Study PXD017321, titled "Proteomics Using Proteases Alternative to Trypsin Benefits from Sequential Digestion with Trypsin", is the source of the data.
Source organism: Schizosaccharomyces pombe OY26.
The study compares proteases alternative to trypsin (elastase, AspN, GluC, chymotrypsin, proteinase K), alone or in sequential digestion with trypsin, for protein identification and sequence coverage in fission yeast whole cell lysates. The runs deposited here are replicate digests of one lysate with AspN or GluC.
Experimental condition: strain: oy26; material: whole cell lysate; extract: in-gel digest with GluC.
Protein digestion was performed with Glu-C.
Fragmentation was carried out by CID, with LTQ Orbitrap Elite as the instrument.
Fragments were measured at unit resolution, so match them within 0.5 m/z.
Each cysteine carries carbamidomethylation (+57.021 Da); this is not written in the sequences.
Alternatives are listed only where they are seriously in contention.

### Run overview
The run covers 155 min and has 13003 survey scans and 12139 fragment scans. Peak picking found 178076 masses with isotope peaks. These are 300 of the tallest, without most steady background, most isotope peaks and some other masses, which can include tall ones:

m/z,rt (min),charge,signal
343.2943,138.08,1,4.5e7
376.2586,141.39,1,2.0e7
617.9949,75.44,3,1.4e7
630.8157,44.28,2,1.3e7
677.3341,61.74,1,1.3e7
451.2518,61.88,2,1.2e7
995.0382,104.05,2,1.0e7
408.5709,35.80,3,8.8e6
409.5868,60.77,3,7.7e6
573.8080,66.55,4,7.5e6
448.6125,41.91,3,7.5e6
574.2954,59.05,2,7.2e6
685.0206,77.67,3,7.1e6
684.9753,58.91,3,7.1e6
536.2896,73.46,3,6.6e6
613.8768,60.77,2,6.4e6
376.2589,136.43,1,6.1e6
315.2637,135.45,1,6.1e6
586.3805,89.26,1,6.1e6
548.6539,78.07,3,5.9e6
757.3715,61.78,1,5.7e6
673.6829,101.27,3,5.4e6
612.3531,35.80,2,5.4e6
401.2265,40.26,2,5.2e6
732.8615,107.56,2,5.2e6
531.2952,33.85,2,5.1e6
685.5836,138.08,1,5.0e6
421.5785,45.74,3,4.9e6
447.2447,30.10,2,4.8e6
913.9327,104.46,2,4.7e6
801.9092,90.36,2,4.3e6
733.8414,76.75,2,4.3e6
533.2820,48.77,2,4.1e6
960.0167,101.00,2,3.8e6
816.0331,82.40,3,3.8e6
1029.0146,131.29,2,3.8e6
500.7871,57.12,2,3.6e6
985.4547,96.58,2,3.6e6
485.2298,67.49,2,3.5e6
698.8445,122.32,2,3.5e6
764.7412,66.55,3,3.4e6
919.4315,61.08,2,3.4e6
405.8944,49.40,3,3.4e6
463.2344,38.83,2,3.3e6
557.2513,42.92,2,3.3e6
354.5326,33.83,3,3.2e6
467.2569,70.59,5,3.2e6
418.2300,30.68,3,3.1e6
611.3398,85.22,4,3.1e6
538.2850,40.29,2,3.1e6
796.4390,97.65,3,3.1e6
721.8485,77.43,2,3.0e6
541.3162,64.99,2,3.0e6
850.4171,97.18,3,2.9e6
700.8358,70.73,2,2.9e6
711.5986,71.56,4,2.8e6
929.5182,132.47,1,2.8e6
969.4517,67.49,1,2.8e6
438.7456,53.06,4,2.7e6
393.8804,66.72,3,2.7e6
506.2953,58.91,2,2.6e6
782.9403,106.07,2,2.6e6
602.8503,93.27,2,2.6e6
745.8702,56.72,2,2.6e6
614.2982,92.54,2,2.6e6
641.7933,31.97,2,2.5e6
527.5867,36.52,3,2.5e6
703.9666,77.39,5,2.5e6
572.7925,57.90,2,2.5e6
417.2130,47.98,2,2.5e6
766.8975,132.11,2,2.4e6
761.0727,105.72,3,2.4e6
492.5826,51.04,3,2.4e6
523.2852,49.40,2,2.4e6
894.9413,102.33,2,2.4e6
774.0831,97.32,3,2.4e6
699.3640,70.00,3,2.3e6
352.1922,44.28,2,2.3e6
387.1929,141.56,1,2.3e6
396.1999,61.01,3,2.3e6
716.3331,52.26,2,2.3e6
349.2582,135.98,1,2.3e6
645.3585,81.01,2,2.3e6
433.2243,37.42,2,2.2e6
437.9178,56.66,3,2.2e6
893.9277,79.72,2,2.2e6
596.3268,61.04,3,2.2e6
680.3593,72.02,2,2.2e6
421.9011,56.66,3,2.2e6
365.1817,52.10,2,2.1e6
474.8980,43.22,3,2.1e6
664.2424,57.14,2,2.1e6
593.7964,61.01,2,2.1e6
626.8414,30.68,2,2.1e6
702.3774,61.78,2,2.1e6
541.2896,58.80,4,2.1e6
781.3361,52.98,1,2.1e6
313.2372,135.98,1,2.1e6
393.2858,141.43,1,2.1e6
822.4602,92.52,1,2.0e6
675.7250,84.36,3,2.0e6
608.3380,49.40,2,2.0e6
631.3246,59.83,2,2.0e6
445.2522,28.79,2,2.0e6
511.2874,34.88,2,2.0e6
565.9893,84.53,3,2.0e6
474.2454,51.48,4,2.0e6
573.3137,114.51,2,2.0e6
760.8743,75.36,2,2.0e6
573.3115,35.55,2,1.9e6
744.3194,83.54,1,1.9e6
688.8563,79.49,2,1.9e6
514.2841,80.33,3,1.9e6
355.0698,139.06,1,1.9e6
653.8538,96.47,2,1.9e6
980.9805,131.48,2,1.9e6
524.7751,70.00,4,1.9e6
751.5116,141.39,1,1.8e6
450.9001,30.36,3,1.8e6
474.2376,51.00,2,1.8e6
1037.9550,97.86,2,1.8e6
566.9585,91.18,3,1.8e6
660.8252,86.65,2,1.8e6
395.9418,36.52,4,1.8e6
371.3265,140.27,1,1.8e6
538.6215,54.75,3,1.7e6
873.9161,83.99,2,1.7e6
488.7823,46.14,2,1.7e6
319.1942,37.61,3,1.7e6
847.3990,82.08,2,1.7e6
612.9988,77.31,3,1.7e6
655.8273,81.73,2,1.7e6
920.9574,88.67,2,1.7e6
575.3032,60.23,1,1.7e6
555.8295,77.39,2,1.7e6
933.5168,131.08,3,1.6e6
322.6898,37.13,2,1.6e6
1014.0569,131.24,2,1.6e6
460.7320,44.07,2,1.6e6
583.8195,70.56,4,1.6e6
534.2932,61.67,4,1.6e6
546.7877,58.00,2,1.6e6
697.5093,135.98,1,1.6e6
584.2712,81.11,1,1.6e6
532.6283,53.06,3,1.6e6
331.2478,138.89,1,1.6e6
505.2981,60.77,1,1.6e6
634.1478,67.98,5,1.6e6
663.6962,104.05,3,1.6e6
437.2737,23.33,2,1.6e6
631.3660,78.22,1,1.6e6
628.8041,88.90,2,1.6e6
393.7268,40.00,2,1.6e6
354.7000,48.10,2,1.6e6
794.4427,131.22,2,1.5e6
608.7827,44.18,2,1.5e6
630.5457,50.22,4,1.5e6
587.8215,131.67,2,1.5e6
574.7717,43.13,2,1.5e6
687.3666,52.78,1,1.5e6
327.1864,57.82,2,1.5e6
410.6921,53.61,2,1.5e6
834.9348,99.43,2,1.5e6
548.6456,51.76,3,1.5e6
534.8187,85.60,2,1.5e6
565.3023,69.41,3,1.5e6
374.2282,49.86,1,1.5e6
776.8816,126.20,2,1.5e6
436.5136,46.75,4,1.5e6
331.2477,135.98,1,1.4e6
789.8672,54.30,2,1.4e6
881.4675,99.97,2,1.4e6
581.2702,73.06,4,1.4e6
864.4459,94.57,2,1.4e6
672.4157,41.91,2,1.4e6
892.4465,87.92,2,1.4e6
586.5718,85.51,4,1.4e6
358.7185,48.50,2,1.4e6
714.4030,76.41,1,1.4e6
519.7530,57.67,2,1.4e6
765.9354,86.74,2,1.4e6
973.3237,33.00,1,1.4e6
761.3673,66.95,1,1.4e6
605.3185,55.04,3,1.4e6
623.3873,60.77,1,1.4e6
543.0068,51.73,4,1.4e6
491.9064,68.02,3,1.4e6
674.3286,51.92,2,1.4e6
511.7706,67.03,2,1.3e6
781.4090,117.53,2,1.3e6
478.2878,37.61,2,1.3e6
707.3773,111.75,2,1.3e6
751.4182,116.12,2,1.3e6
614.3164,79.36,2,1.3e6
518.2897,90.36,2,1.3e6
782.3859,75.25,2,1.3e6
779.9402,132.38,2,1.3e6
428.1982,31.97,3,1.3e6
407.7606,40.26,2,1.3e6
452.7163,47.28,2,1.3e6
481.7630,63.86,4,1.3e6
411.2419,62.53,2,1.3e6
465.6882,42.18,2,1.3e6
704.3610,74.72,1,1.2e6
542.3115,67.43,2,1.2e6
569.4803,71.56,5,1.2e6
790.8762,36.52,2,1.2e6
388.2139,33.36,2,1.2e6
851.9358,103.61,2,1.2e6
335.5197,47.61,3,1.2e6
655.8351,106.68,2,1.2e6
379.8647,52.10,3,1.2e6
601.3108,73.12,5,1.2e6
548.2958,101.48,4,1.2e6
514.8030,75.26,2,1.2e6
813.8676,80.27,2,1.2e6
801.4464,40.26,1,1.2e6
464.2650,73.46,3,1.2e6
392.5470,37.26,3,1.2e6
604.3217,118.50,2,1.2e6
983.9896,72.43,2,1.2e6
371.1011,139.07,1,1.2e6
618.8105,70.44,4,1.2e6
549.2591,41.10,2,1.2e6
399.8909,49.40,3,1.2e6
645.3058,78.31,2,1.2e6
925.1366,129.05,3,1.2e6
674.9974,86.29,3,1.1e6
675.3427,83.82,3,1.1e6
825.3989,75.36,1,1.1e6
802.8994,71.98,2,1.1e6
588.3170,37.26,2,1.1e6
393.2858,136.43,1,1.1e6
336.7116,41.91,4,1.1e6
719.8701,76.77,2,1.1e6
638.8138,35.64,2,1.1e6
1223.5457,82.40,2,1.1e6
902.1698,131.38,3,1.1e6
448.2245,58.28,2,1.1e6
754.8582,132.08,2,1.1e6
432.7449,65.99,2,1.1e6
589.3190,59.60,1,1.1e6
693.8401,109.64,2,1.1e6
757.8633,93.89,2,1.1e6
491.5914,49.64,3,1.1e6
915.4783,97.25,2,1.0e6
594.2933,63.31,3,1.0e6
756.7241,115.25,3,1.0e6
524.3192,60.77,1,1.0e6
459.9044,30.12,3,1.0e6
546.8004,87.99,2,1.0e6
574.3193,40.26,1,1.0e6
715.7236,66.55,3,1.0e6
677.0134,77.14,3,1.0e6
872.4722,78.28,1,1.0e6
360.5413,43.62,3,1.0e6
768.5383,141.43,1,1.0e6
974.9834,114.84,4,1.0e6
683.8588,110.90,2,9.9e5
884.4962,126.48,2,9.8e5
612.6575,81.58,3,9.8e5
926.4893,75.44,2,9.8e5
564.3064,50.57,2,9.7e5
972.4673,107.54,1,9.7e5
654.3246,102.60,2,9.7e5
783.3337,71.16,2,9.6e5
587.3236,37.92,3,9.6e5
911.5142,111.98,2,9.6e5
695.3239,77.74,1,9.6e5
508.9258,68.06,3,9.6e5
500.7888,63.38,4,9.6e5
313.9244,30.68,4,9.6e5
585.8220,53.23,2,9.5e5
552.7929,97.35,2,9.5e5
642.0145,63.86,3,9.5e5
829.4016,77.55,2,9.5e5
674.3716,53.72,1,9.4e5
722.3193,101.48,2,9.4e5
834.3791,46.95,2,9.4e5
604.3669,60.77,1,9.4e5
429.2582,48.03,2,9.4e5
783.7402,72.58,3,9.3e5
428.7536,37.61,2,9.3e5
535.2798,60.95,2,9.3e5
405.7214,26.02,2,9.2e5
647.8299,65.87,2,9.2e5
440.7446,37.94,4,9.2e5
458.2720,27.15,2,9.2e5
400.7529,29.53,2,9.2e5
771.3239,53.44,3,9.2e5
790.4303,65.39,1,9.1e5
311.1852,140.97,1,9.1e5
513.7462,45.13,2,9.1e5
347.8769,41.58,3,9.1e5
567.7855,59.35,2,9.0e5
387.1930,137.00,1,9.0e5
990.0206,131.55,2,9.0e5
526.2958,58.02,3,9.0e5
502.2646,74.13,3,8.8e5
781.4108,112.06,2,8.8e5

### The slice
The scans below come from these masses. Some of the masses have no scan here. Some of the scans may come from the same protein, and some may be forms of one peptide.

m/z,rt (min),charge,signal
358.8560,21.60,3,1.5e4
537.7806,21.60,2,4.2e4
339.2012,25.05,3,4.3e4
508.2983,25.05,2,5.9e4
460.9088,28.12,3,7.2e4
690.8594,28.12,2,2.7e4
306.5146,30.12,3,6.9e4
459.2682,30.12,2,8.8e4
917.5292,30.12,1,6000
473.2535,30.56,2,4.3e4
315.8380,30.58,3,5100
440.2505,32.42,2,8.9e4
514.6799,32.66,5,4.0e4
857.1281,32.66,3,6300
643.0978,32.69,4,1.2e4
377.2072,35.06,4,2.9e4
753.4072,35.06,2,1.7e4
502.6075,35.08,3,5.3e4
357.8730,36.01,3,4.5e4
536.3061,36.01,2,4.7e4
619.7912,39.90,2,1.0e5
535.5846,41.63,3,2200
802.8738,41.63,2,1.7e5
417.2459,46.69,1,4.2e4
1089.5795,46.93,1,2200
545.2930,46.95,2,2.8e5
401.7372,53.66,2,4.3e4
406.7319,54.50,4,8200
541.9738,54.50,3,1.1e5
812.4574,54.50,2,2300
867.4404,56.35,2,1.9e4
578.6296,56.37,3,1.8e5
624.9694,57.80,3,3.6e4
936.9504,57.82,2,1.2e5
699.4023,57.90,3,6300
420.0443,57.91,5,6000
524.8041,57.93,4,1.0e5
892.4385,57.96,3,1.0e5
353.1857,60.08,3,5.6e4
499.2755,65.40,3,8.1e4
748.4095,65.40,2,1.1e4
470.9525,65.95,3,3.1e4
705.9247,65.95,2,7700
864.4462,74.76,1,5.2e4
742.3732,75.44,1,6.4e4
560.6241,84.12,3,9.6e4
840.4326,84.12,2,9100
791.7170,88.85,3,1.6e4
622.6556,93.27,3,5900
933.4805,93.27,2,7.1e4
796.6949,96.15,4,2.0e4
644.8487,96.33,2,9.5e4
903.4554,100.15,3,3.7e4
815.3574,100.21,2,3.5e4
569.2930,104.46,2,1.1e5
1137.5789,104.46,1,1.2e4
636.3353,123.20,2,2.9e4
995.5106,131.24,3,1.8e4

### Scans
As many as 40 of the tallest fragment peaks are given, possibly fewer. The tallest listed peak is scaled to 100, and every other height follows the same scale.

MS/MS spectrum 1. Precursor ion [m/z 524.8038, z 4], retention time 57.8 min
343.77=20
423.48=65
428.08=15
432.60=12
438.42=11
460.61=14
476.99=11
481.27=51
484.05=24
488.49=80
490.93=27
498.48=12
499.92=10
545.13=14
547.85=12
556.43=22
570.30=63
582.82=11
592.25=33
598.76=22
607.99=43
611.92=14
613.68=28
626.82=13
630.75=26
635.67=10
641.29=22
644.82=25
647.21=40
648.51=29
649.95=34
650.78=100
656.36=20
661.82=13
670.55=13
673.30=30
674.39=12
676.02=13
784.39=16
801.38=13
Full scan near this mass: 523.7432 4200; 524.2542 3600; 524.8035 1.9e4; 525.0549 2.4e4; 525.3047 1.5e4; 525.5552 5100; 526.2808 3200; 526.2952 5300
Likeliest peptide: ASQRKDAIKLAIQQRIQE
Reliability: 99%
Source protein: Eukaryotic translation initiation factor 4 gamma (tif471, Q10475)
Assignments: b6^2+ 343.77; b9^2+ 499.92; y4 545.13; b10^2+ 556.43; b15^3+ 570.30; b11^2+ 592.25; b16^3+ 607.99; b12^2+ 648.51; b17^3+ 650.78; y5-NH3 656.36; y11^2+ 670.55; y5 673.30; y5 isotope 674.39; y6-NH3 784.39; y6 801.38

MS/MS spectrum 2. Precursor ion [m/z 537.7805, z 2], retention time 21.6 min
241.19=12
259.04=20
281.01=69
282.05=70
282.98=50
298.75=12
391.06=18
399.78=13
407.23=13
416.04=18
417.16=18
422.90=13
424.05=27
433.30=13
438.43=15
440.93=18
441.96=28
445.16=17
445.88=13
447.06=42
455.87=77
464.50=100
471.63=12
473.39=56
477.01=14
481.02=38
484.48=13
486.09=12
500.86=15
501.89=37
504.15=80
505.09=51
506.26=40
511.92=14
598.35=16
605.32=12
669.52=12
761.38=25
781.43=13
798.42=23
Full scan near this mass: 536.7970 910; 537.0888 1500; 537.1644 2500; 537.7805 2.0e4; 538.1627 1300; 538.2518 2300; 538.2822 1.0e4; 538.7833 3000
Likeliest peptide: NAKRKAEEE
Reliability: 99%
Source protein: Eukaryotic translation initiation factor 4 gamma (tif471, Q10475)
Assignments: y2-H2O 259.04; b8^2+ 464.50; y4 477.01; y8^2+ 481.02; b5 598.35; y5 605.32; b6 669.52; y6 761.38; b7-NH3 781.43; b7 798.42

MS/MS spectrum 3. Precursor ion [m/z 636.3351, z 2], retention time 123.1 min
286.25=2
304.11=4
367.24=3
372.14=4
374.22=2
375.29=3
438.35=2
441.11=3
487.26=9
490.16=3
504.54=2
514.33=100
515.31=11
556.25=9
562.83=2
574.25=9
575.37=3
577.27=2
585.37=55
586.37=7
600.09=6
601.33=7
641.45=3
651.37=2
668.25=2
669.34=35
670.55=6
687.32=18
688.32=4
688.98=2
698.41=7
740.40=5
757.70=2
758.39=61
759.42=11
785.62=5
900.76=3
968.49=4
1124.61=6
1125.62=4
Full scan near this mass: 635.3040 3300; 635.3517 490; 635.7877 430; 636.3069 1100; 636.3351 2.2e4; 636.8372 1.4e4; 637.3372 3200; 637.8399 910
Likeliest peptide: [Gln->pyro-Glu]-QFLDSIAPLRE
Reliability: 99%
Source protein: Mannose-6-phosphate isomerase (pmi40, O43014)
Assignments: y2 304.11; b3 372.14; b4 487.26; y4 514.33; y4 isotope 515.31; b5-H2O 556.25; b10^2+ 562.83; b5 574.25; b5 isotope 575.37; y5 585.37; y5 isotope 586.37; b6-H2O 669.34; b6 687.32; b6 isotope 688.32; y6 698.41; b7-H2O 740.40; b7 758.39; b7 isotope 759.42; b9 968.49; b10 1124.61; b10 isotope 1125.62

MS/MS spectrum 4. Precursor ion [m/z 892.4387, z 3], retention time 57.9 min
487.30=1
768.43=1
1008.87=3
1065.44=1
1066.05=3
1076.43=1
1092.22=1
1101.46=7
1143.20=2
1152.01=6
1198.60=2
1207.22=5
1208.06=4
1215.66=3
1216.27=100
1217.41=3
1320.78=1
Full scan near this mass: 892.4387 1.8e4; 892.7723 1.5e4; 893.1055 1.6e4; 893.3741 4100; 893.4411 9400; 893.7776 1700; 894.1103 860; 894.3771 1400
Likeliest peptide: IKSSAPLASSEANVDTSKQTNATEPE
Reliability: 90%
Source protein: Eukaryotic translation initiation factor 4 gamma (tif471, Q10475)
Assignments: b5 487.30; b8 768.43; b20^2+ 1008.87; b22^2+ 1101.46; b23^2+ 1152.01; b24-H2O^2+ 1207.22; b24^2+ 1216.27

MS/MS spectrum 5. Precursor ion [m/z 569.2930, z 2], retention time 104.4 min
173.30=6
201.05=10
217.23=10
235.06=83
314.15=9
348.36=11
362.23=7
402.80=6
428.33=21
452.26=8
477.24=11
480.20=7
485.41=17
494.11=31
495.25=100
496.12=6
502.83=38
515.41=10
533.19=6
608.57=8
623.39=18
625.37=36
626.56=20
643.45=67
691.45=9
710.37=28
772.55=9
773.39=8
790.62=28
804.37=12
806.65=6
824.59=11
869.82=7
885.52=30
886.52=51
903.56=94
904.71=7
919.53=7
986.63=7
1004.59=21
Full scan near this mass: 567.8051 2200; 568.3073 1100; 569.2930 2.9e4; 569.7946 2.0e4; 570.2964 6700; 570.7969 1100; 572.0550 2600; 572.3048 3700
Likeliest peptide: SLLNSQFITD
Reliability: 99%
Source protein: Eukaryotic translation initiation factor 4 gamma (tif471, Q10475)
Assignments: a2 173.30; b2 201.05; y2-H2O 217.23; y2 235.06; b3 314.15; y3 348.36; b4 428.33; y4-H2O 477.24; y4 495.25; y4 isotope 496.12; b5 515.41; y5 623.39; b6-H2O 625.37; b6-H2O isotope 626.56; b6 643.45; y6 710.37; b7-H2O 772.55; b7 790.62; y7 824.59; b8-H2O 885.52; b8-NH3 886.52; b8 903.56; b8 isotope 904.71; y8-H2O 919.53; b9-H2O 986.63; b9 1004.59

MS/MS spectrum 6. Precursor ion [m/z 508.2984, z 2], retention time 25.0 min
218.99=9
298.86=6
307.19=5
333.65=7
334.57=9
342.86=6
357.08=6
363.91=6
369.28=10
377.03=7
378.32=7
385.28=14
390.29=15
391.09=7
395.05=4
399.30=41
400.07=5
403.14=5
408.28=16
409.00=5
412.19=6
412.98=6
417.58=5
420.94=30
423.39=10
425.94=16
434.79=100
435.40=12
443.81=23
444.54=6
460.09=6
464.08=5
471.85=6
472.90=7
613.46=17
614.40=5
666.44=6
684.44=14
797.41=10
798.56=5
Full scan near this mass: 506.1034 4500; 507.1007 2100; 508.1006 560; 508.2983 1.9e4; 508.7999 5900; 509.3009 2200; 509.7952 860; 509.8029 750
Likeliest peptide: AERKKALAE
Reliability: 99%
Source protein: Eukaryotic translation initiation factor 4 gamma (tif471, Q10475)
Assignments: y2 218.99; b3 357.08; y4-H2O 385.28; b7^2+ or y7-H2O^2+ 399.30; y4 403.14; y7^2+ 408.28; b8^2+ 434.79; y8^2+ 472.90; b5 613.46; b5 isotope 614.40; b6-H2O 666.44; b6 684.44; b7 797.41

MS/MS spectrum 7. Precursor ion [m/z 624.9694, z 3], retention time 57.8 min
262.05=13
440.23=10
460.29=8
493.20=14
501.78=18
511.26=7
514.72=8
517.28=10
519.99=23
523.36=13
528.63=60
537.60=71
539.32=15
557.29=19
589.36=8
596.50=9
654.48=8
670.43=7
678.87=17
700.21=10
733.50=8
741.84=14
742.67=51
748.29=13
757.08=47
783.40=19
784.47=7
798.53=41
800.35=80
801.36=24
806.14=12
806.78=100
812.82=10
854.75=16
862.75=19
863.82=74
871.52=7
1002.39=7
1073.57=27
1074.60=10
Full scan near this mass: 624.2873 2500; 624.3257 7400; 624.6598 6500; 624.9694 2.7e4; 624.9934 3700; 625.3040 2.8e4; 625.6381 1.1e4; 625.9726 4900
Likeliest peptide: TSSQIGKDNAAPVENVNE
Reliability: 90%
Source protein: Eukaryotic translation initiation factor 4 gamma (tif471, Q10475)
Assignments: y2 262.05; b10^2+ 501.78; b5 517.28; b11^2+ 537.60; b6-NH3 557.29; y13^2+ 678.87; b14^2+ 700.21; b15^2+ 757.08; y7-NH3 783.40; y7-NH3 isotope 784.47; y7 800.35; y7 isotope 801.36; b16^2+ 806.78; b17^2+ 863.82; y8 871.52; b10 1002.39; b11 1073.57; b11 isotope 1074.60

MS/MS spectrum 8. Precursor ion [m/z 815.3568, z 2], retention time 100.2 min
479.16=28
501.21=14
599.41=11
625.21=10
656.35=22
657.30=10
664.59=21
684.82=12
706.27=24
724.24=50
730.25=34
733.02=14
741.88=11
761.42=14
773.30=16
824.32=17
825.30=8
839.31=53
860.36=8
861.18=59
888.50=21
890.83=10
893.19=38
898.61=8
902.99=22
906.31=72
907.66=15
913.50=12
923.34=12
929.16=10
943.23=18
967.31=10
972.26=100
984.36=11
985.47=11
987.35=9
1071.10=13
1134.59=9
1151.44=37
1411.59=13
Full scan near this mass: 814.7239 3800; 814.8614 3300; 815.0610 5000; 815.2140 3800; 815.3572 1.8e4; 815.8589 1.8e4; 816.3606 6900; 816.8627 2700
Likeliest peptide: AGYGFEVDPNTPYAE
Reliability: 90%
Source protein: Mannose-6-phosphate isomerase (pmi40, O43014)
Assignments: y4 479.16; b6 625.21; b7-H2O 706.27; b7 724.24; y7-H2O 773.30; b8 839.31; y8 906.31; y9-H2O 987.35; y10 1134.59; b11 1151.44; b13 1411.59

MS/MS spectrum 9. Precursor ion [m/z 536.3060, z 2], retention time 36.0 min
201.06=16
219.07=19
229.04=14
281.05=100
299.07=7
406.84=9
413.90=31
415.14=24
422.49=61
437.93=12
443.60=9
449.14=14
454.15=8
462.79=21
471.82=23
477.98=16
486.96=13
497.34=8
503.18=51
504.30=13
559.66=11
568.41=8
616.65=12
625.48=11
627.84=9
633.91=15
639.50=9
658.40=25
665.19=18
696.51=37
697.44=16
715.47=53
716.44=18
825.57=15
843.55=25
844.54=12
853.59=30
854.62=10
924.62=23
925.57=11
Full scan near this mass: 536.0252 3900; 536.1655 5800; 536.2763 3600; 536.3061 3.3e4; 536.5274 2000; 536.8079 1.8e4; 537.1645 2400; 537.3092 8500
Likeliest peptide: VEKGPKTIAE
Reliability: 99%
Source protein: Eukaryotic translation initiation factor 4 gamma (tif471, Q10475)
Assignments: a2 or y2-H2O 201.06; y2 219.07; b2 229.04; y5^2+ 281.05; y8^2+ 422.49; b9^2+ 462.79; y9^2+ 486.96; b6 639.50; y6 658.40; y7 715.47; y7 isotope 716.44; a8 or y8-H2O 825.57; y8 843.55; y8 isotope 844.54; b8 853.59; b8 isotope 854.62; b9 924.62; b9 isotope 925.57

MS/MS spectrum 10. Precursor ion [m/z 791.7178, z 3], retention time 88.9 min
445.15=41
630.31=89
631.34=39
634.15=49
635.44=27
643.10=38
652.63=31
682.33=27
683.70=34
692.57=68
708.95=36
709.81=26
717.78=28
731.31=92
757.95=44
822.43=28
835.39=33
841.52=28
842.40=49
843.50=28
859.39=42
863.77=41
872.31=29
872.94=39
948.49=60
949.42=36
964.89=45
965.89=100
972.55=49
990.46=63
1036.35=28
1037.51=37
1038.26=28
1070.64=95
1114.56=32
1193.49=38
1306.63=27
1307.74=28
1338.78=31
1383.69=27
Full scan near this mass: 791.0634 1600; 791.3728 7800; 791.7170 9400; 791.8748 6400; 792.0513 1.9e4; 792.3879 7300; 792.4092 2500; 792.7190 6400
Likeliest peptide: LWMGSHPSGPSFVMQTGKPLSE
Reliability: 90%
Source protein: Mannose-6-phosphate isomerase (pmi40, O43014)
Assignments: y4 445.15; y6 630.31; y6 isotope 631.34; b12^2+ 643.10; b13^2+ 692.57; y7 731.31; b14^2+ 757.95; y8 859.39; b16^2+ 872.31; b18^2+ 964.89; y9 990.46; y20^2+ 1037.51; y12-NH3 1306.63; b13 1383.69

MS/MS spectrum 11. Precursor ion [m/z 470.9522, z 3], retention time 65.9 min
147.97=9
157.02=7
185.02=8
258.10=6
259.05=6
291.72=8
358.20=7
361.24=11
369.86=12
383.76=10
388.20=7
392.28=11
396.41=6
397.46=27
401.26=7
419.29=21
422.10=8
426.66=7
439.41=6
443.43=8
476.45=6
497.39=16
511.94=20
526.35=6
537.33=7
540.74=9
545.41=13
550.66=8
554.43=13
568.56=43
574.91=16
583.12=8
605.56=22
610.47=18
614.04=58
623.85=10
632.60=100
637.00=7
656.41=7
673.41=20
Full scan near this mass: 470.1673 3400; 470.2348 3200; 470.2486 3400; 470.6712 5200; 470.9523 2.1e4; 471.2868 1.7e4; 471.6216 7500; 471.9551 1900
Likeliest peptide: AIKLAIQQRIQE
Reliability: 99%
Source protein: Eukaryotic translation initiation factor 4 gamma (tif471, Q10475)
Assignments: y1 147.97; b2 185.02; y2-H2O 258.10; b7^2+ 369.86; y6-H2O^2+ 392.28; y6^2+ 401.26; b5 497.39; b9^2+ 511.94; y4 545.41; b10^2+ 568.56; b6 610.47; y10^2+ 614.04; b11^2+ 632.60; y5-NH3 656.41; y5 673.41

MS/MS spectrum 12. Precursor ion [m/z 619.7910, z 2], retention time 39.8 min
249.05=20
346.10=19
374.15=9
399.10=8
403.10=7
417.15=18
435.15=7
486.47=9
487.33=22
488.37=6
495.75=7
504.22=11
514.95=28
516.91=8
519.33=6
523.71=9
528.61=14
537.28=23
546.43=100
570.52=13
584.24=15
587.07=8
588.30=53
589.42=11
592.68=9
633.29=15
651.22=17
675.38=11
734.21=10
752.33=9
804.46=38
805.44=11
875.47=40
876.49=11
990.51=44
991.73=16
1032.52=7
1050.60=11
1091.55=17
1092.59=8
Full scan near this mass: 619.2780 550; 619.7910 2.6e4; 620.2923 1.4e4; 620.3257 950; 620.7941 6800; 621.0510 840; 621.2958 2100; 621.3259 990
Likeliest peptide: STGKITSEADTE
Reliability: 99%
Source protein: Eukaryotic translation initiation factor 4 gamma (tif471, Q10475)
Assignments: y2 249.05; y3-H2O 346.10; b4 374.15; y4-H2O 417.15; y4 435.15; b5 487.33; b5 isotope 488.37; b10^2+ 495.75; y10-H2O^2+ 516.91; b11^2+ 546.43; b6 588.30; b6 isotope 589.42; y6-H2O 633.29; y6 651.22; b7 675.38; y7-H2O 734.21; y7 752.33; b8 804.46; b8 isotope 805.44; b9 875.47; b9 isotope 876.49; b10 990.51; y10-H2O 1032.52; y10 1050.60; b11 1091.55; b11 isotope 1092.59

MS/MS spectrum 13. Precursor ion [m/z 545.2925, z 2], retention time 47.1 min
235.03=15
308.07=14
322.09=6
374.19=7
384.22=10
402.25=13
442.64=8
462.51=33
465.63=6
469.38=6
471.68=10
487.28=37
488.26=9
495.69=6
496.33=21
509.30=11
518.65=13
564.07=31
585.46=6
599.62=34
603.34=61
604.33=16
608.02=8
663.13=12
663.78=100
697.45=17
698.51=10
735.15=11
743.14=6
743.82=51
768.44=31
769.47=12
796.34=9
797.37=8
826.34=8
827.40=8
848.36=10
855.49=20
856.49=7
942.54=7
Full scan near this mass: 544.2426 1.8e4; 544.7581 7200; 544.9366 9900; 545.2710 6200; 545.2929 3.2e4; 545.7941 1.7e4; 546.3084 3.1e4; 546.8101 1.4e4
Likeliest peptide: IKSSAPLASSE
Reliability: 99%
Source protein: Eukaryotic translation initiation factor 4 gamma (tif471, Q10475)
Assignments: y2 235.03; y3 322.09; b5-H2O 469.38; b5 487.28; y6 603.34; y6 isotope 604.33; b7 697.45; b8 768.44; b8 isotope 769.47; y9 848.36; b9 855.49; b9 isotope 856.49; b10 942.54

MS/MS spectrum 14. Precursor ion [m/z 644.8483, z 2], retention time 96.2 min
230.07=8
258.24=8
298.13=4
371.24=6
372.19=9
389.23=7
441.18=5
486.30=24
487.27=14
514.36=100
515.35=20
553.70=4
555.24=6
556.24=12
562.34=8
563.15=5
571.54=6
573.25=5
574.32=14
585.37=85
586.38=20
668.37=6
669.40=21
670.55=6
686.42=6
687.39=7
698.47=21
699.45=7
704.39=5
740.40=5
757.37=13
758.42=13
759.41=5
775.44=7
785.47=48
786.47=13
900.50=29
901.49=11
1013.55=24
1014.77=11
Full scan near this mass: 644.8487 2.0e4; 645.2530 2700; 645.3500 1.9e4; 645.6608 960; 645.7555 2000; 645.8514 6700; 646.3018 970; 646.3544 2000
Relative to scan 3, this peptide measures about 17.03 Da heavier. The peaks in common include that scan's y4, y5 and y6. Shifted by that mass: scan 3's b3 to 389.23, b6 to 704.39, b7 to 775.44.
Likeliest peptide: QFLDSIAPLRE
Reliability: 99%
Source protein: Mannose-6-phosphate isomerase (pmi40, O43014)
Assignments: b2-H2O 258.24; b3-H2O 371.24; b3-NH3 372.19; b3 389.23; b4-H2O 486.30; y4 514.36; y4 isotope 515.35; b5-H2O 573.25; b5-NH3 574.32; y5 585.37; y5 isotope 586.38; b6-H2O 686.42; b6-NH3 687.39; y6 698.47; y6 isotope 699.45; b6 704.39; b7-H2O 757.37; b7 775.44; y7 785.47; y7 isotope 786.47; y8 900.50; y8 isotope 901.49; y9 1013.55

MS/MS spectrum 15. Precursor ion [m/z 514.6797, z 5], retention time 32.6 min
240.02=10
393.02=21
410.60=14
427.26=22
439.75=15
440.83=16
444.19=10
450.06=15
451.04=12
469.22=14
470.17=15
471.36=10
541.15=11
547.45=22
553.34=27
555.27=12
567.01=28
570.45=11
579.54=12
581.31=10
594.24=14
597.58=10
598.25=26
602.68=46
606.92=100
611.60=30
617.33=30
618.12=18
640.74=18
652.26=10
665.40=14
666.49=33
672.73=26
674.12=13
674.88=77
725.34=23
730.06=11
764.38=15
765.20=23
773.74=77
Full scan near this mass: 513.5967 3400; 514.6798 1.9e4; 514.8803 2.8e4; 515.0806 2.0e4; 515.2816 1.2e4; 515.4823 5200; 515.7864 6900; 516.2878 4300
Likeliest peptide: KQAVKPSGVEPTNTSRANAQKKTE
Reliability: 90%
Source protein: Eukaryotic translation initiation factor 4 gamma (tif471, Q10475)
Assignments: b4 427.26; b5 555.27; y10^2+ 567.01; y11^2+ 617.33; b6 652.26; y14^2+ 773.74

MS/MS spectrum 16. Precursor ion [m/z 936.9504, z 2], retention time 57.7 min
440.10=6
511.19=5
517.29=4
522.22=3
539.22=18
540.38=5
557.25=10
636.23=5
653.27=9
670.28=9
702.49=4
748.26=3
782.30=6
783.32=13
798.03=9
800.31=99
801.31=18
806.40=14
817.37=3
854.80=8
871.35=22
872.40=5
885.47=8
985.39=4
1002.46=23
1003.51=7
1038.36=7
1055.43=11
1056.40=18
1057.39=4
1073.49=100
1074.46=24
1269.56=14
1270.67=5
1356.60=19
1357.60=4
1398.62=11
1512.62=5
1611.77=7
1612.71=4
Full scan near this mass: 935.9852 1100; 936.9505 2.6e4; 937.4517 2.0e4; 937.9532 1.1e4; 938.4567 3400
Same neutral mass as scan 7, at another charge and at about the same time. Recurring here: that scan's b5, b10, b11, b16^2+, y7 and y8.
Likeliest peptide: TSSQIGKDNAAPVENVNE
Reliability: 99%
Source protein: Eukaryotic translation initiation factor 4 gamma (tif471, Q10475)
Assignments: b5 517.29; b6-NH3 557.25; y13-H2O^2+ or y13-NH3^2+ 670.28; b7 702.49; y7-H2O 782.30; y7-NH3 783.32; y7 800.31; y7 isotope 801.31; b16^2+ 806.40; b8 817.37; y8 871.35; y8 isotope 872.40; b10-NH3 985.39; b10 1002.46; b10 isotope 1003.51; y10-H2O 1038.36; b11-H2O 1055.43; y10 1056.40; y10 isotope 1057.39; b11 1073.49; b11 isotope 1074.46; b13 1269.56; b13 isotope 1270.67; y13 1356.60; y13 isotope 1357.60; b14 1398.62; b15 1512.62; b16 1611.77; b16 isotope 1612.71

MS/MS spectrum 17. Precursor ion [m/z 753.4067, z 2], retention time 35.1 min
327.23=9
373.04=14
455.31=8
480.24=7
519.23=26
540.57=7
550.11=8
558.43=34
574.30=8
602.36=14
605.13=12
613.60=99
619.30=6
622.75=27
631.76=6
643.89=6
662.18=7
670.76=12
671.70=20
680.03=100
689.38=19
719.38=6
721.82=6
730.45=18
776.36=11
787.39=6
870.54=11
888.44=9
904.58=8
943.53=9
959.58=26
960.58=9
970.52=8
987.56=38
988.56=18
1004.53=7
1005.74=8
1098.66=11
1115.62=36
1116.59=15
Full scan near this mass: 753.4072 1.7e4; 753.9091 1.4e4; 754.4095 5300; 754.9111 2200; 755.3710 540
Likeliest peptide: AVRQFKGTVKQDE
Reliability: 99%
Source protein: Mannose-6-phosphate isomerase (pmi40, O43014)
Assignments: b3 327.23; y3-H2O 373.04; b4 455.31; y4 519.23; b10^2+ 558.43; a5 574.30; b5 602.36; b12^2+ 680.03; y6 719.38; b6 730.45; y7 776.36; b7 787.39; b8-H2O 870.54; b8 888.44; y8 904.58; a9 959.58; b9-NH3 970.52; b9 987.56; b9 isotope 988.56; b10-NH3 1098.66; b10 1115.62; b10 isotope 1116.59

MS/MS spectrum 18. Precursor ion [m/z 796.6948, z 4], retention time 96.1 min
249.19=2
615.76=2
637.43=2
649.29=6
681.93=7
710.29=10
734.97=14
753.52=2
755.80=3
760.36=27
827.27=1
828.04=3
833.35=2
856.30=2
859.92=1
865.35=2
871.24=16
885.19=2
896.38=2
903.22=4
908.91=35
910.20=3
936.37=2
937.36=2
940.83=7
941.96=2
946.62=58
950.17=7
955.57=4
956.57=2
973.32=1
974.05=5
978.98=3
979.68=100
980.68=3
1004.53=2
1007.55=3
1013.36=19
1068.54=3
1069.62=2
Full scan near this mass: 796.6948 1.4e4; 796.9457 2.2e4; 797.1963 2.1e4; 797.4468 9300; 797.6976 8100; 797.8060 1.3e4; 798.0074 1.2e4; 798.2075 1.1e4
Likeliest peptide: FSILQTKVSPGQKQCIRGINGPSILLVTE
Reliability: 90%
Source protein: Mannose-6-phosphate isomerase (pmi40, O43014)
Assignments: y2 249.19; b24^3+ or y8 871.24; y26^3+ or b26^3+ 946.62; b27^3+ 979.68; b9 1004.53

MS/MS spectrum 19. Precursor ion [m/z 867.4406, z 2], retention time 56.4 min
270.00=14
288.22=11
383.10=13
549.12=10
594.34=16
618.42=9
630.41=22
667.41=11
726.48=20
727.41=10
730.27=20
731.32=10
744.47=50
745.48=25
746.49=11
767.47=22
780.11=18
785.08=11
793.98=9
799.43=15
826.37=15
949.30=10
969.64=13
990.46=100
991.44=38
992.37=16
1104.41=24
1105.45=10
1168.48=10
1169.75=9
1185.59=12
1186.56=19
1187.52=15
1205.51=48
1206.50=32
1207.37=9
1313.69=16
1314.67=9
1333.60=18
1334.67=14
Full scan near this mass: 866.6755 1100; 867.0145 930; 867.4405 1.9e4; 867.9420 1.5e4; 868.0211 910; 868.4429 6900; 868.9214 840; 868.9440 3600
Likeliest peptide: SLSLKTNPKSEQCLE
Reliability: 99%
Source protein: Eukaryotic translation initiation factor 4 gamma (tif471, Q10475)
Assignments: b3 288.22; y4 549.12; b6 630.41; y11^2+ 667.41; b7-H2O 726.48; b7 744.47; b7 isotope 745.48; y13^2+ 767.47; b14^2+ 793.98; b9 969.64; y8 990.46; y8 isotope 991.44; y9 1104.41; y9 isotope 1105.45; b11 1185.59; y10 1205.51; y10 isotope 1206.50; b12 1313.69; b12 isotope 1314.67; y11 1333.60; y11 isotope 1334.67

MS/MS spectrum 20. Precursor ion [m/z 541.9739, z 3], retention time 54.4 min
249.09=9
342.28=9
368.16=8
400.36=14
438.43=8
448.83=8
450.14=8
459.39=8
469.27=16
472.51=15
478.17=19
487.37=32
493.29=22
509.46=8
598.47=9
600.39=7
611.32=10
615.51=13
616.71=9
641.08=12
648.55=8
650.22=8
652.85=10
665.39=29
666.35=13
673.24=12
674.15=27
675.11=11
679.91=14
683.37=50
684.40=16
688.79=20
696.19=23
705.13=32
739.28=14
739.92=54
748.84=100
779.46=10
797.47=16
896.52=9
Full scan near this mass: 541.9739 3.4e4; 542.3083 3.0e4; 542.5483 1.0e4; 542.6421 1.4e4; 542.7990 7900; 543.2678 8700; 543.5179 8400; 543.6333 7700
Likeliest peptide: KSSALKIVNPVTHTE
Reliability: 99%
Source protein: Eukaryotic translation initiation factor 4 gamma (tif471, Q10475)
Assignments: y2 249.09; y6^2+ 342.28; y8^2+ 448.83; y4-H2O or b5-H2O 469.27; b5 or y4 487.37; b6-NH3 598.47; b6 615.51; y6-H2O 665.39; y6-H2O isotope 666.35; y6 683.37; y6 isotope 684.40; b13^2+ 688.79; y13^2+ 705.13; b14^2+ 739.28; y14^2+ 748.84; y7-H2O 779.46; y7 797.47; y8 896.52

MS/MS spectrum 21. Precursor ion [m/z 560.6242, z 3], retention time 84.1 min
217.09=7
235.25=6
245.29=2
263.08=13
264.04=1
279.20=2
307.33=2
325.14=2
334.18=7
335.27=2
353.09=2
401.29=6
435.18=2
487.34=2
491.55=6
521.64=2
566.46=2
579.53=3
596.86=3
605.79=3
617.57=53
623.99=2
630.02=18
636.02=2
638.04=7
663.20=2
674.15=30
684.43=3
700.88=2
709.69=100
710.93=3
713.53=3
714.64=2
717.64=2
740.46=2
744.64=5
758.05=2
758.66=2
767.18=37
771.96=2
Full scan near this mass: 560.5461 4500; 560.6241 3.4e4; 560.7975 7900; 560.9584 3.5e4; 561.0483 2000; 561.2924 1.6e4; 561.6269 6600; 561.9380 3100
Likeliest peptide: FDALCGFRPVKQIE
Reliability: 90%
Source protein: Mannose-6-phosphate isomerase (pmi40, O43014)
Assignments: a2 235.25; b2 263.08; b3 334.18; y10^2+ 617.57; y11^2+ 674.15; y12^2+ 709.69; y6 713.53; y6 isotope 714.64; y13^2+ or b13^2+ 767.18

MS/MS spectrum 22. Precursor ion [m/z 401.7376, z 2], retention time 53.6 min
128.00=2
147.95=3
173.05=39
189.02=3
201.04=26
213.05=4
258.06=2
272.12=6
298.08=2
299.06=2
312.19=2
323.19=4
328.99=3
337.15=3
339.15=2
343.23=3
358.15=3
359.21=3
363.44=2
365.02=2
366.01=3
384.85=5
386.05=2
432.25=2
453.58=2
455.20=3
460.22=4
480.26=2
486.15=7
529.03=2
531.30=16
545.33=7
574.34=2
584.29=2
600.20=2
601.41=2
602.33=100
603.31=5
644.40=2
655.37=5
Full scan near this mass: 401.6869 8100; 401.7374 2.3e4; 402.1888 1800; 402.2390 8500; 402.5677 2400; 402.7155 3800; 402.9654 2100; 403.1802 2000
Likeliest peptide: SLAAKLAE
Reliability: 70%
Other candidates: SLAAKEAI (30%)
Source protein: Mannose-6-phosphate isomerase (pmi40, O43014), if the peptide is right
Assignments (best match): y1 147.95; a2 173.05; b2 201.04; b3 272.12; b4 343.23; y7^2+ 358.15; y4 460.22; y5 531.30; y6 602.33; y6 isotope 603.31; b7 655.37

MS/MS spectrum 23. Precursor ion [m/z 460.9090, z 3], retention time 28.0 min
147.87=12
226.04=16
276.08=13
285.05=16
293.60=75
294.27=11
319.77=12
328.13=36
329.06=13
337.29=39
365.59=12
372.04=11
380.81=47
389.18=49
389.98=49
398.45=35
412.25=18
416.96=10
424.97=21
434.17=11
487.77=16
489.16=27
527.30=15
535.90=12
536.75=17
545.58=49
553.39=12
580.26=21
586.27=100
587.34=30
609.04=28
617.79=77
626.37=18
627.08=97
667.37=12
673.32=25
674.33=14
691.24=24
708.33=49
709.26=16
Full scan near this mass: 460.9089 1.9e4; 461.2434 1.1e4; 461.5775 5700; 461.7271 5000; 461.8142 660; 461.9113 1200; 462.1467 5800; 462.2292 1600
Likeliest peptide: KYNSSKSPVNKE
Reliability: 99%
Source protein: Eukaryotic translation initiation factor 4 gamma (tif471, Q10475)
Assignments: y2 276.08; y5^2+ 293.60; y6^2+ 337.29; b3-NH3 or b7-H2O^2+ 389.18; b7^2+ 398.45; y4 489.16; y10^2+ 545.58; b10^2+ 553.39; b5 580.26; y5 586.27; y5 isotope 587.34; b11^2+ 617.79; y11^2+ 627.08; y6 673.32; y6 isotope 674.33; b6 708.33; b6 isotope 709.26

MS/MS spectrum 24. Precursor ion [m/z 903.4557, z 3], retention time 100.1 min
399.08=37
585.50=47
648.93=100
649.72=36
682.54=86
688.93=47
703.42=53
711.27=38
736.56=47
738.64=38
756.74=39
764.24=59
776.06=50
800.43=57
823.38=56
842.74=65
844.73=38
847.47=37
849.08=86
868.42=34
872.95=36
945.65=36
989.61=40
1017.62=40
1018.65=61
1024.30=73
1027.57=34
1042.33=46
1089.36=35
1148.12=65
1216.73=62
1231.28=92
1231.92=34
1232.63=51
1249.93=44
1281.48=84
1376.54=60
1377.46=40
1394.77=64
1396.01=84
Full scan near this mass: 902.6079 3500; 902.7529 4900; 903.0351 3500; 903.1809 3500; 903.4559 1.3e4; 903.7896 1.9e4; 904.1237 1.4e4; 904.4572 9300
Likeliest peptide: no reliable match

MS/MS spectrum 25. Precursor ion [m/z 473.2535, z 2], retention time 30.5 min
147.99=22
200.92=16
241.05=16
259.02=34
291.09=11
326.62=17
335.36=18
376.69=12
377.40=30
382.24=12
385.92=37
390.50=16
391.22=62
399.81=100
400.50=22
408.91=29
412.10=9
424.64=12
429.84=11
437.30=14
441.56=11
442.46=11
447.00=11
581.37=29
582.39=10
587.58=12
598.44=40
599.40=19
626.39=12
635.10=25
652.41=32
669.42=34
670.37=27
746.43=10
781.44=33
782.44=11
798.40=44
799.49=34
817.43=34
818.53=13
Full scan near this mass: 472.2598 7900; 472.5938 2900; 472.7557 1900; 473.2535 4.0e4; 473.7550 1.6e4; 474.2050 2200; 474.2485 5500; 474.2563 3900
Likeliest peptide: KARLEAEE
Reliability: 85%
Source protein: Eukaryotic translation initiation factor 4 gamma (tif471, Q10475)
Assignments: y1 147.99; b6^2+ 335.36; b7^2+ 399.81; b5-NH3 581.37; b5-NH3 isotope 582.39; b5 598.44; b5 isotope 599.40; b6 669.42; y6 746.43; b7 798.40; y7 817.43; y7 isotope 818.53

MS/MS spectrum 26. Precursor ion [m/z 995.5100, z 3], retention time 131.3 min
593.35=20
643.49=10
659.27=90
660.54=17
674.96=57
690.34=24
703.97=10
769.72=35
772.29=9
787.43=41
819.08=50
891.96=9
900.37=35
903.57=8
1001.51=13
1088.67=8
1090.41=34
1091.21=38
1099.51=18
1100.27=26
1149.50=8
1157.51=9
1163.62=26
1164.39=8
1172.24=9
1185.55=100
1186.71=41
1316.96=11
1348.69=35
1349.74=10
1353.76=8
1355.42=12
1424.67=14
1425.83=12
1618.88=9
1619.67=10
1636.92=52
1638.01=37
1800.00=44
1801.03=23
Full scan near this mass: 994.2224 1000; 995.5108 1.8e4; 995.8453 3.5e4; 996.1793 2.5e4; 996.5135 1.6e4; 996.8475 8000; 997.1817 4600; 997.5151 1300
Likeliest peptide: SLLNSQFITDFSALVYPSTIKPPSTEE
Reliability: 90%
Source protein: Eukaryotic translation initiation factor 4 gamma (tif471, Q10475)
Assignments: y11^2+ 593.35; b6 643.49; y6 659.27; y12^2+ 674.96; b13-H2O^2+ 703.97; b14^2+ 769.72; y7 787.43; b15^2+ 819.08; b16-H2O^2+ or b16-NH3^2+ 891.96; y8 900.37; b8 903.57; y9 1001.51; y10 1088.67; b20^2+ 1099.51; b21^2+ 1163.62; y11 1185.55; y11 isotope 1186.71; y12 1348.69; y12 isotope 1349.74; b12 1353.76; b13 1424.67; b13 isotope 1425.83; b15-H2O 1618.88; b15 1636.92; b15 isotope 1638.01; b16 1800.00; b16 isotope 1801.03

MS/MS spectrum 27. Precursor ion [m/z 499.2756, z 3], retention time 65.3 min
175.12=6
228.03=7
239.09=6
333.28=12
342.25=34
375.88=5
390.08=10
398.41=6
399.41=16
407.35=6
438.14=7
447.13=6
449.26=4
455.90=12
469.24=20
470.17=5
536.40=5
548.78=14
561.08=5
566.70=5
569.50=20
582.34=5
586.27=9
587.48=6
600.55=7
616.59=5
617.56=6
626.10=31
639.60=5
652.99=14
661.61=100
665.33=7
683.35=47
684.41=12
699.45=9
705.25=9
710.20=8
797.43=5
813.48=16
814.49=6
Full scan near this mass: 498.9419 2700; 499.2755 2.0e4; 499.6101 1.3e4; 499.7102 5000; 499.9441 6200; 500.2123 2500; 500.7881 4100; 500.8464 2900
Relative to scan 20, the neutral mass is about 128.09 Da lighter. Recurring here: that scan's y6, y6^2+, y7 and y13^2+.
Likeliest peptide: SSALKIVNPVTHTE
Reliability: 99%
Source protein: Eukaryotic translation initiation factor 4 gamma (tif471, Q10475)
Assignments: b2 175.12; b3-H2O 228.03; y6^2+ 342.25; y7^2+ 399.41; b8^2+ 407.35; b9^2+ 455.90; b5-H2O or y4-H2O 469.24; y10^2+ 569.50; b6-H2O 582.34; y5 586.27; y11^2+ 626.10; y12^2+ 661.61; y6-H2O 665.33; y6 683.35; y6 isotope 684.41; b7 699.45; y13^2+ 705.25; y7 797.43; b8 813.48; b8 isotope 814.49

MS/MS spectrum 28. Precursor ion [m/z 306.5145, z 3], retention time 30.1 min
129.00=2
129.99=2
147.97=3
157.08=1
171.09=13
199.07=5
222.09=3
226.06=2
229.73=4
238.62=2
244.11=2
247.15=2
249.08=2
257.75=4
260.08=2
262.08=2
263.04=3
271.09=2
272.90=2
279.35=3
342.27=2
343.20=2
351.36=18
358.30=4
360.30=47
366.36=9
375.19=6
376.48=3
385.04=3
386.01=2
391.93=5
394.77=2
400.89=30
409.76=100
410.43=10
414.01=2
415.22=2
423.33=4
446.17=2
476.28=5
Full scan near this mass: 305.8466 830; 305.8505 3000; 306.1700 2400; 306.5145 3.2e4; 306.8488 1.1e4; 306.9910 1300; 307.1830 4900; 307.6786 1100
Likeliest peptide: VVDKTKVE
Reliability: 99%
Source protein: Eukaryotic translation initiation factor 4 gamma (tif471, Q10475)
Assignments: y1 147.97; a2 171.09; b2 199.07; y6-H2O^2+ 351.36; y6^2+ 360.30; y3 375.19; y7-H2O^2+ 400.89; y7^2+ 409.76; y4 476.28

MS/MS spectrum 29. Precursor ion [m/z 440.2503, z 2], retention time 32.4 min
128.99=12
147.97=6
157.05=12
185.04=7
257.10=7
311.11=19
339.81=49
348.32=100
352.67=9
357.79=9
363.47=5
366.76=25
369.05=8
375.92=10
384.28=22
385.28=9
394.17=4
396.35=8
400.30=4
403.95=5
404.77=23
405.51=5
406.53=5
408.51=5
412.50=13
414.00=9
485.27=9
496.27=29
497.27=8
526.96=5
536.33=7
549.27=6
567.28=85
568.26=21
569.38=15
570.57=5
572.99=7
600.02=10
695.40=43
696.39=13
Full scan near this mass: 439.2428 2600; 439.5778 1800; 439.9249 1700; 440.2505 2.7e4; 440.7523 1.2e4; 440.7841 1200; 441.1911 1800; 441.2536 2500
Likeliest peptide: ALKAGKYE
Reliability: 99%
Source protein: Eukaryotic translation initiation factor 4 gamma (tif471, Q10475)
Assignments: y1 147.97; a2 157.05; b2 185.04; y2 311.11; y6^2+ 348.32; b7^2+ 366.76; b4 384.28; y7^2+ 404.77; y4 496.27; y4 isotope 497.27; y5-H2O 549.27; y5 567.28; y5 isotope 568.26; y6 695.40; y6 isotope 696.39

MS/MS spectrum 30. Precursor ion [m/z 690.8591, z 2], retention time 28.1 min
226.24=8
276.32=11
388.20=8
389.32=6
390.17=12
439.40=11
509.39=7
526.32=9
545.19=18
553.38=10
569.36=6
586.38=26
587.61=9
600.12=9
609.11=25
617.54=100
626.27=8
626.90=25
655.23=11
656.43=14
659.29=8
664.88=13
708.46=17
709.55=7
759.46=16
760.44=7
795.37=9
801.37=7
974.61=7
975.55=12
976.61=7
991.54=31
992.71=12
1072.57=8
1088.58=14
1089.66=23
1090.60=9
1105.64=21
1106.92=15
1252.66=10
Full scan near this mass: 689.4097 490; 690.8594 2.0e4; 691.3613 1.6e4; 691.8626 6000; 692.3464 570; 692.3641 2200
The same neutral mass as scan 23, at another charge and at about the same time. The peaks in common include scan 23's b6, b10^2+, b11^2+, y2, y5 and y11^2+.
Likeliest peptide: KYNSSKSPVNKE
Reliability: 99%
Source protein: Eukaryotic translation initiation factor 4 gamma (tif471, Q10475)
Assignments: y2 276.32; b3-H2O 388.20; y3 390.17; b10^2+ 553.38; y5-NH3 569.36; y5 586.38; b11^2+ 617.54; y11^2+ 626.90; y6-NH3 656.43; b6 708.46; b6 isotope 709.55; b7 795.37; y7 801.37; b9-NH3 974.61; y9 975.55; y9 isotope 976.61; b9 991.54; b9 isotope 992.71; y10-NH3 1072.57; b10-NH3 1088.58; y10 1089.66; y10 isotope 1090.60; b10 1105.64; y11 1252.66

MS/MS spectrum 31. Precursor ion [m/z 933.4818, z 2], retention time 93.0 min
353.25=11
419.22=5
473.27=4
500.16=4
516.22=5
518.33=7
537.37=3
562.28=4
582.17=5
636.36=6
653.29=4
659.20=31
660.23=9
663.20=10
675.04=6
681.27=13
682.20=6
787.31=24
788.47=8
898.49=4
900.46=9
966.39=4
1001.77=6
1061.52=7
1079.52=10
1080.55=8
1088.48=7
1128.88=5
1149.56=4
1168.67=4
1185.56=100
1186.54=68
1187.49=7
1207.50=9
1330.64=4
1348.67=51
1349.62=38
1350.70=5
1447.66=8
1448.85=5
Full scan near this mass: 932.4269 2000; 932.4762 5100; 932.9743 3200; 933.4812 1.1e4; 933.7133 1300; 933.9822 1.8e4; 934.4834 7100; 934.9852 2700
Compared with scan 26, the neutral mass is about 1118.56 Da lighter. The peaks in common include that scan's y6, y7, y8, y10, y11, y12 and y12^2+. Moved by the same mass: scan 26's b15 to 518.33 (b5 here), b16 to 681.27 (b6 here).
Likeliest peptide: FSALVYPSTIKPPSTEE
Reliability: 99%
Source protein: Eukaryotic translation initiation factor 4 gamma (tif471, Q10475)
Assignments: b4 419.22; b5-H2O 500.16; b5 518.33; y5 562.28; a6 653.29; y6 659.20; y6 isotope 660.23; b6-H2O 663.20; y12^2+ 675.04; b6 681.27; b6 isotope 682.20; y7 787.31; y7 isotope 788.47; y8 900.46; b9 966.39; b10-H2O 1061.52; b10 1079.52; b10 isotope 1080.55; y10 1088.48; y11-NH3 1168.67; y11 1185.56; y11 isotope 1186.54; b11 1207.50; y12-H2O 1330.64; y12 1348.67; y12 isotope 1349.62; y13 1447.66; y13 isotope 1448.85

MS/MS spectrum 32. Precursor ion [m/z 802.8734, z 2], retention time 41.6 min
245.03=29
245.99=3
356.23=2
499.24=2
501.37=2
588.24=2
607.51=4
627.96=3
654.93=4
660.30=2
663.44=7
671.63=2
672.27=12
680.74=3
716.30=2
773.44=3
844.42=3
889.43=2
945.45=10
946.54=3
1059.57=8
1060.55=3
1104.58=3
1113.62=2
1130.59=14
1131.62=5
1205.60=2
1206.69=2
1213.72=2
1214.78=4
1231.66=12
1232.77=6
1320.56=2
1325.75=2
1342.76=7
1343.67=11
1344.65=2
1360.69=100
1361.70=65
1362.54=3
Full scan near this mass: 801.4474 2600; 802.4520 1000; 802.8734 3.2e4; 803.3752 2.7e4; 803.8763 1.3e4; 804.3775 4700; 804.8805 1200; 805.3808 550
Likeliest peptide: ANVDTSKQTNATEPE
Reliability: 99%
Source protein: Eukaryotic translation initiation factor 4 gamma (tif471, Q10475)
Assignments: y2 245.03; y3-H2O 356.23; b5 501.37; b6 588.24; y6 660.30; b13-NH3^2+ or b13-H2O^2+ 672.27; b7 716.30; b8 844.42; y8 889.43; b9 945.45; b9 isotope 946.54; b10 1059.57; b10 isotope 1060.55; y10 1104.58; b11-NH3 1113.62; b11 1130.59; b11 isotope 1131.62; y11 1205.60; b12-H2O 1213.72; b12 1231.66; b12 isotope 1232.77; y12 1320.56; b13-H2O 1342.76; b13-NH3 1343.67; b13-NH3 isotope 1344.65; b13 1360.69; b13 isotope 1361.70

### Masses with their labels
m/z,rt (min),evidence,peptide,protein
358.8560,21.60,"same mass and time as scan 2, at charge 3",NAKRKAEEE,tif471
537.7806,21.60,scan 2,NAKRKAEEE,tif471
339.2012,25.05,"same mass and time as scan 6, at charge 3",AERKKALAE,tif471
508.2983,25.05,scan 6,AERKKALAE,tif471
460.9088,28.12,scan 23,KYNSSKSPVNKE,tif471
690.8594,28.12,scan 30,KYNSSKSPVNKE,tif471
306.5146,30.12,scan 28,VVDKTKVE,tif471
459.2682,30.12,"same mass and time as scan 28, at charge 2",VVDKTKVE,tif471
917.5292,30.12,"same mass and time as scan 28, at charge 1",VVDKTKVE,tif471
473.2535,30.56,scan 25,KARLEAEE,tif471
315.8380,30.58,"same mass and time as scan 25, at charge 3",KARLEAEE,tif471
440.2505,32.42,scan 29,ALKAGKYE,tif471
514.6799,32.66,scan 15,KQAVKPSGVEPTNTSRANAQKKTE,tif471
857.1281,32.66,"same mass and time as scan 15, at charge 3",KQAVKPSGVEPTNTSRANAQKKTE,tif471
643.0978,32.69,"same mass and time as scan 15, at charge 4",KQAVKPSGVEPTNTSRANAQKKTE,tif471
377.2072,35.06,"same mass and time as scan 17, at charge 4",AVRQFKGTVKQDE,pmi40
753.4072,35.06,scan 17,AVRQFKGTVKQDE,pmi40
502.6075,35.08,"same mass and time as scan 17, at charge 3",AVRQFKGTVKQDE,pmi40
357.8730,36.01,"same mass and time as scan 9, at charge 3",VEKGPKTIAE,tif471
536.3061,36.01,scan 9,VEKGPKTIAE,tif471
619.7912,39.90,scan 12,STGKITSEADTE,tif471
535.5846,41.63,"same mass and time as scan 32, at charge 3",ANVDTSKQTNATEPE,tif471
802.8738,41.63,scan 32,ANVDTSKQTNATEPE,tif471
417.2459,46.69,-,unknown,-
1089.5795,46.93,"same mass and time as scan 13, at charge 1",IKSSAPLASSE,tif471
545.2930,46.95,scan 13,IKSSAPLASSE,tif471
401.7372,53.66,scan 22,SLAAKLAE (uncertain),"pmi40, if the peptide is right"
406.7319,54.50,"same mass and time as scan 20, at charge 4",KSSALKIVNPVTHTE,tif471
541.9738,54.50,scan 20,KSSALKIVNPVTHTE,tif471
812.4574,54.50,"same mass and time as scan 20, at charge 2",KSSALKIVNPVTHTE,tif471
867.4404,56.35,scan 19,SLSLKTNPKSEQCLE,tif471
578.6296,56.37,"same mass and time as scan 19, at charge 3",SLSLKTNPKSEQCLE,tif471
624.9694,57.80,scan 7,TSSQIGKDNAAPVENVNE,tif471
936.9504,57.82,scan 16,TSSQIGKDNAAPVENVNE,tif471
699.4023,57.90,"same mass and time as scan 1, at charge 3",ASQRKDAIKLAIQQRIQE,tif471
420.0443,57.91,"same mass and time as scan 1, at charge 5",ASQRKDAIKLAIQQRIQE,tif471
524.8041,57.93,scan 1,ASQRKDAIKLAIQQRIQE,tif471
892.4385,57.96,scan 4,IKSSAPLASSEANVDTSKQTNATEPE,tif471
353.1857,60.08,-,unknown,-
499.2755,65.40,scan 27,SSALKIVNPVTHTE,tif471
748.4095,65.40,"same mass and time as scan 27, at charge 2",SSALKIVNPVTHTE,tif471
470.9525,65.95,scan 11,AIKLAIQQRIQE,tif471
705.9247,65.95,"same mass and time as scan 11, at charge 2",AIKLAIQQRIQE,tif471
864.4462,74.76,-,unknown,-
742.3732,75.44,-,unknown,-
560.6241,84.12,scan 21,FDALCGFRPVKQIE,pmi40
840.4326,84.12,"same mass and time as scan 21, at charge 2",FDALCGFRPVKQIE,pmi40
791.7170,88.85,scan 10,LWMGSHPSGPSFVMQTGKPLSE,pmi40
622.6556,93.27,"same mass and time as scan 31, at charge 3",FSALVYPSTIKPPSTEE,tif471
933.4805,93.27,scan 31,FSALVYPSTIKPPSTEE,tif471
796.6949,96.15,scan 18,FSILQTKVSPGQKQCIRGINGPSILLVTE,pmi40
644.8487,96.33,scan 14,QFLDSIAPLRE,pmi40
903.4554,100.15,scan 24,unknown,-
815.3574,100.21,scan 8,AGYGFEVDPNTPYAE,pmi40
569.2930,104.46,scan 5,SLLNSQFITD,tif471
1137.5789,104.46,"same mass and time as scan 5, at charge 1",SLLNSQFITD,tif471
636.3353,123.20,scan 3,[Gln->pyro-Glu]-QFLDSIAPLRE,pmi40
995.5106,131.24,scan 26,SLLNSQFITDFSALVYPSTIKPPSTEE,tif471

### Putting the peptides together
- Scans 1, 2, 4, 5, 6, 7, 9, 11, 12, 13, 15, 16, 19, 20, 23, 25, 26, 27, 28, 29, 30, 31 and 32: 21 peptides of Eukaryotic translation initiation factor 4 gamma (tif471, Q10475). These scans cover residues 41-88, 132-149, 473-487, 522-539, 552-559, 696-704, 715-748, 780-829, 1252-1261 and 1266-1274 of its 1403 residues.
- Scans 3, 8, 10, 14, 17, 18 and 21: 6 peptides of Mannose-6-phosphate isomerase (pmi40, O43014). These scans cover residues 28-64, 134-158, 164-176 and 337-365 of its 412 residues. Scan 22 may belong here too.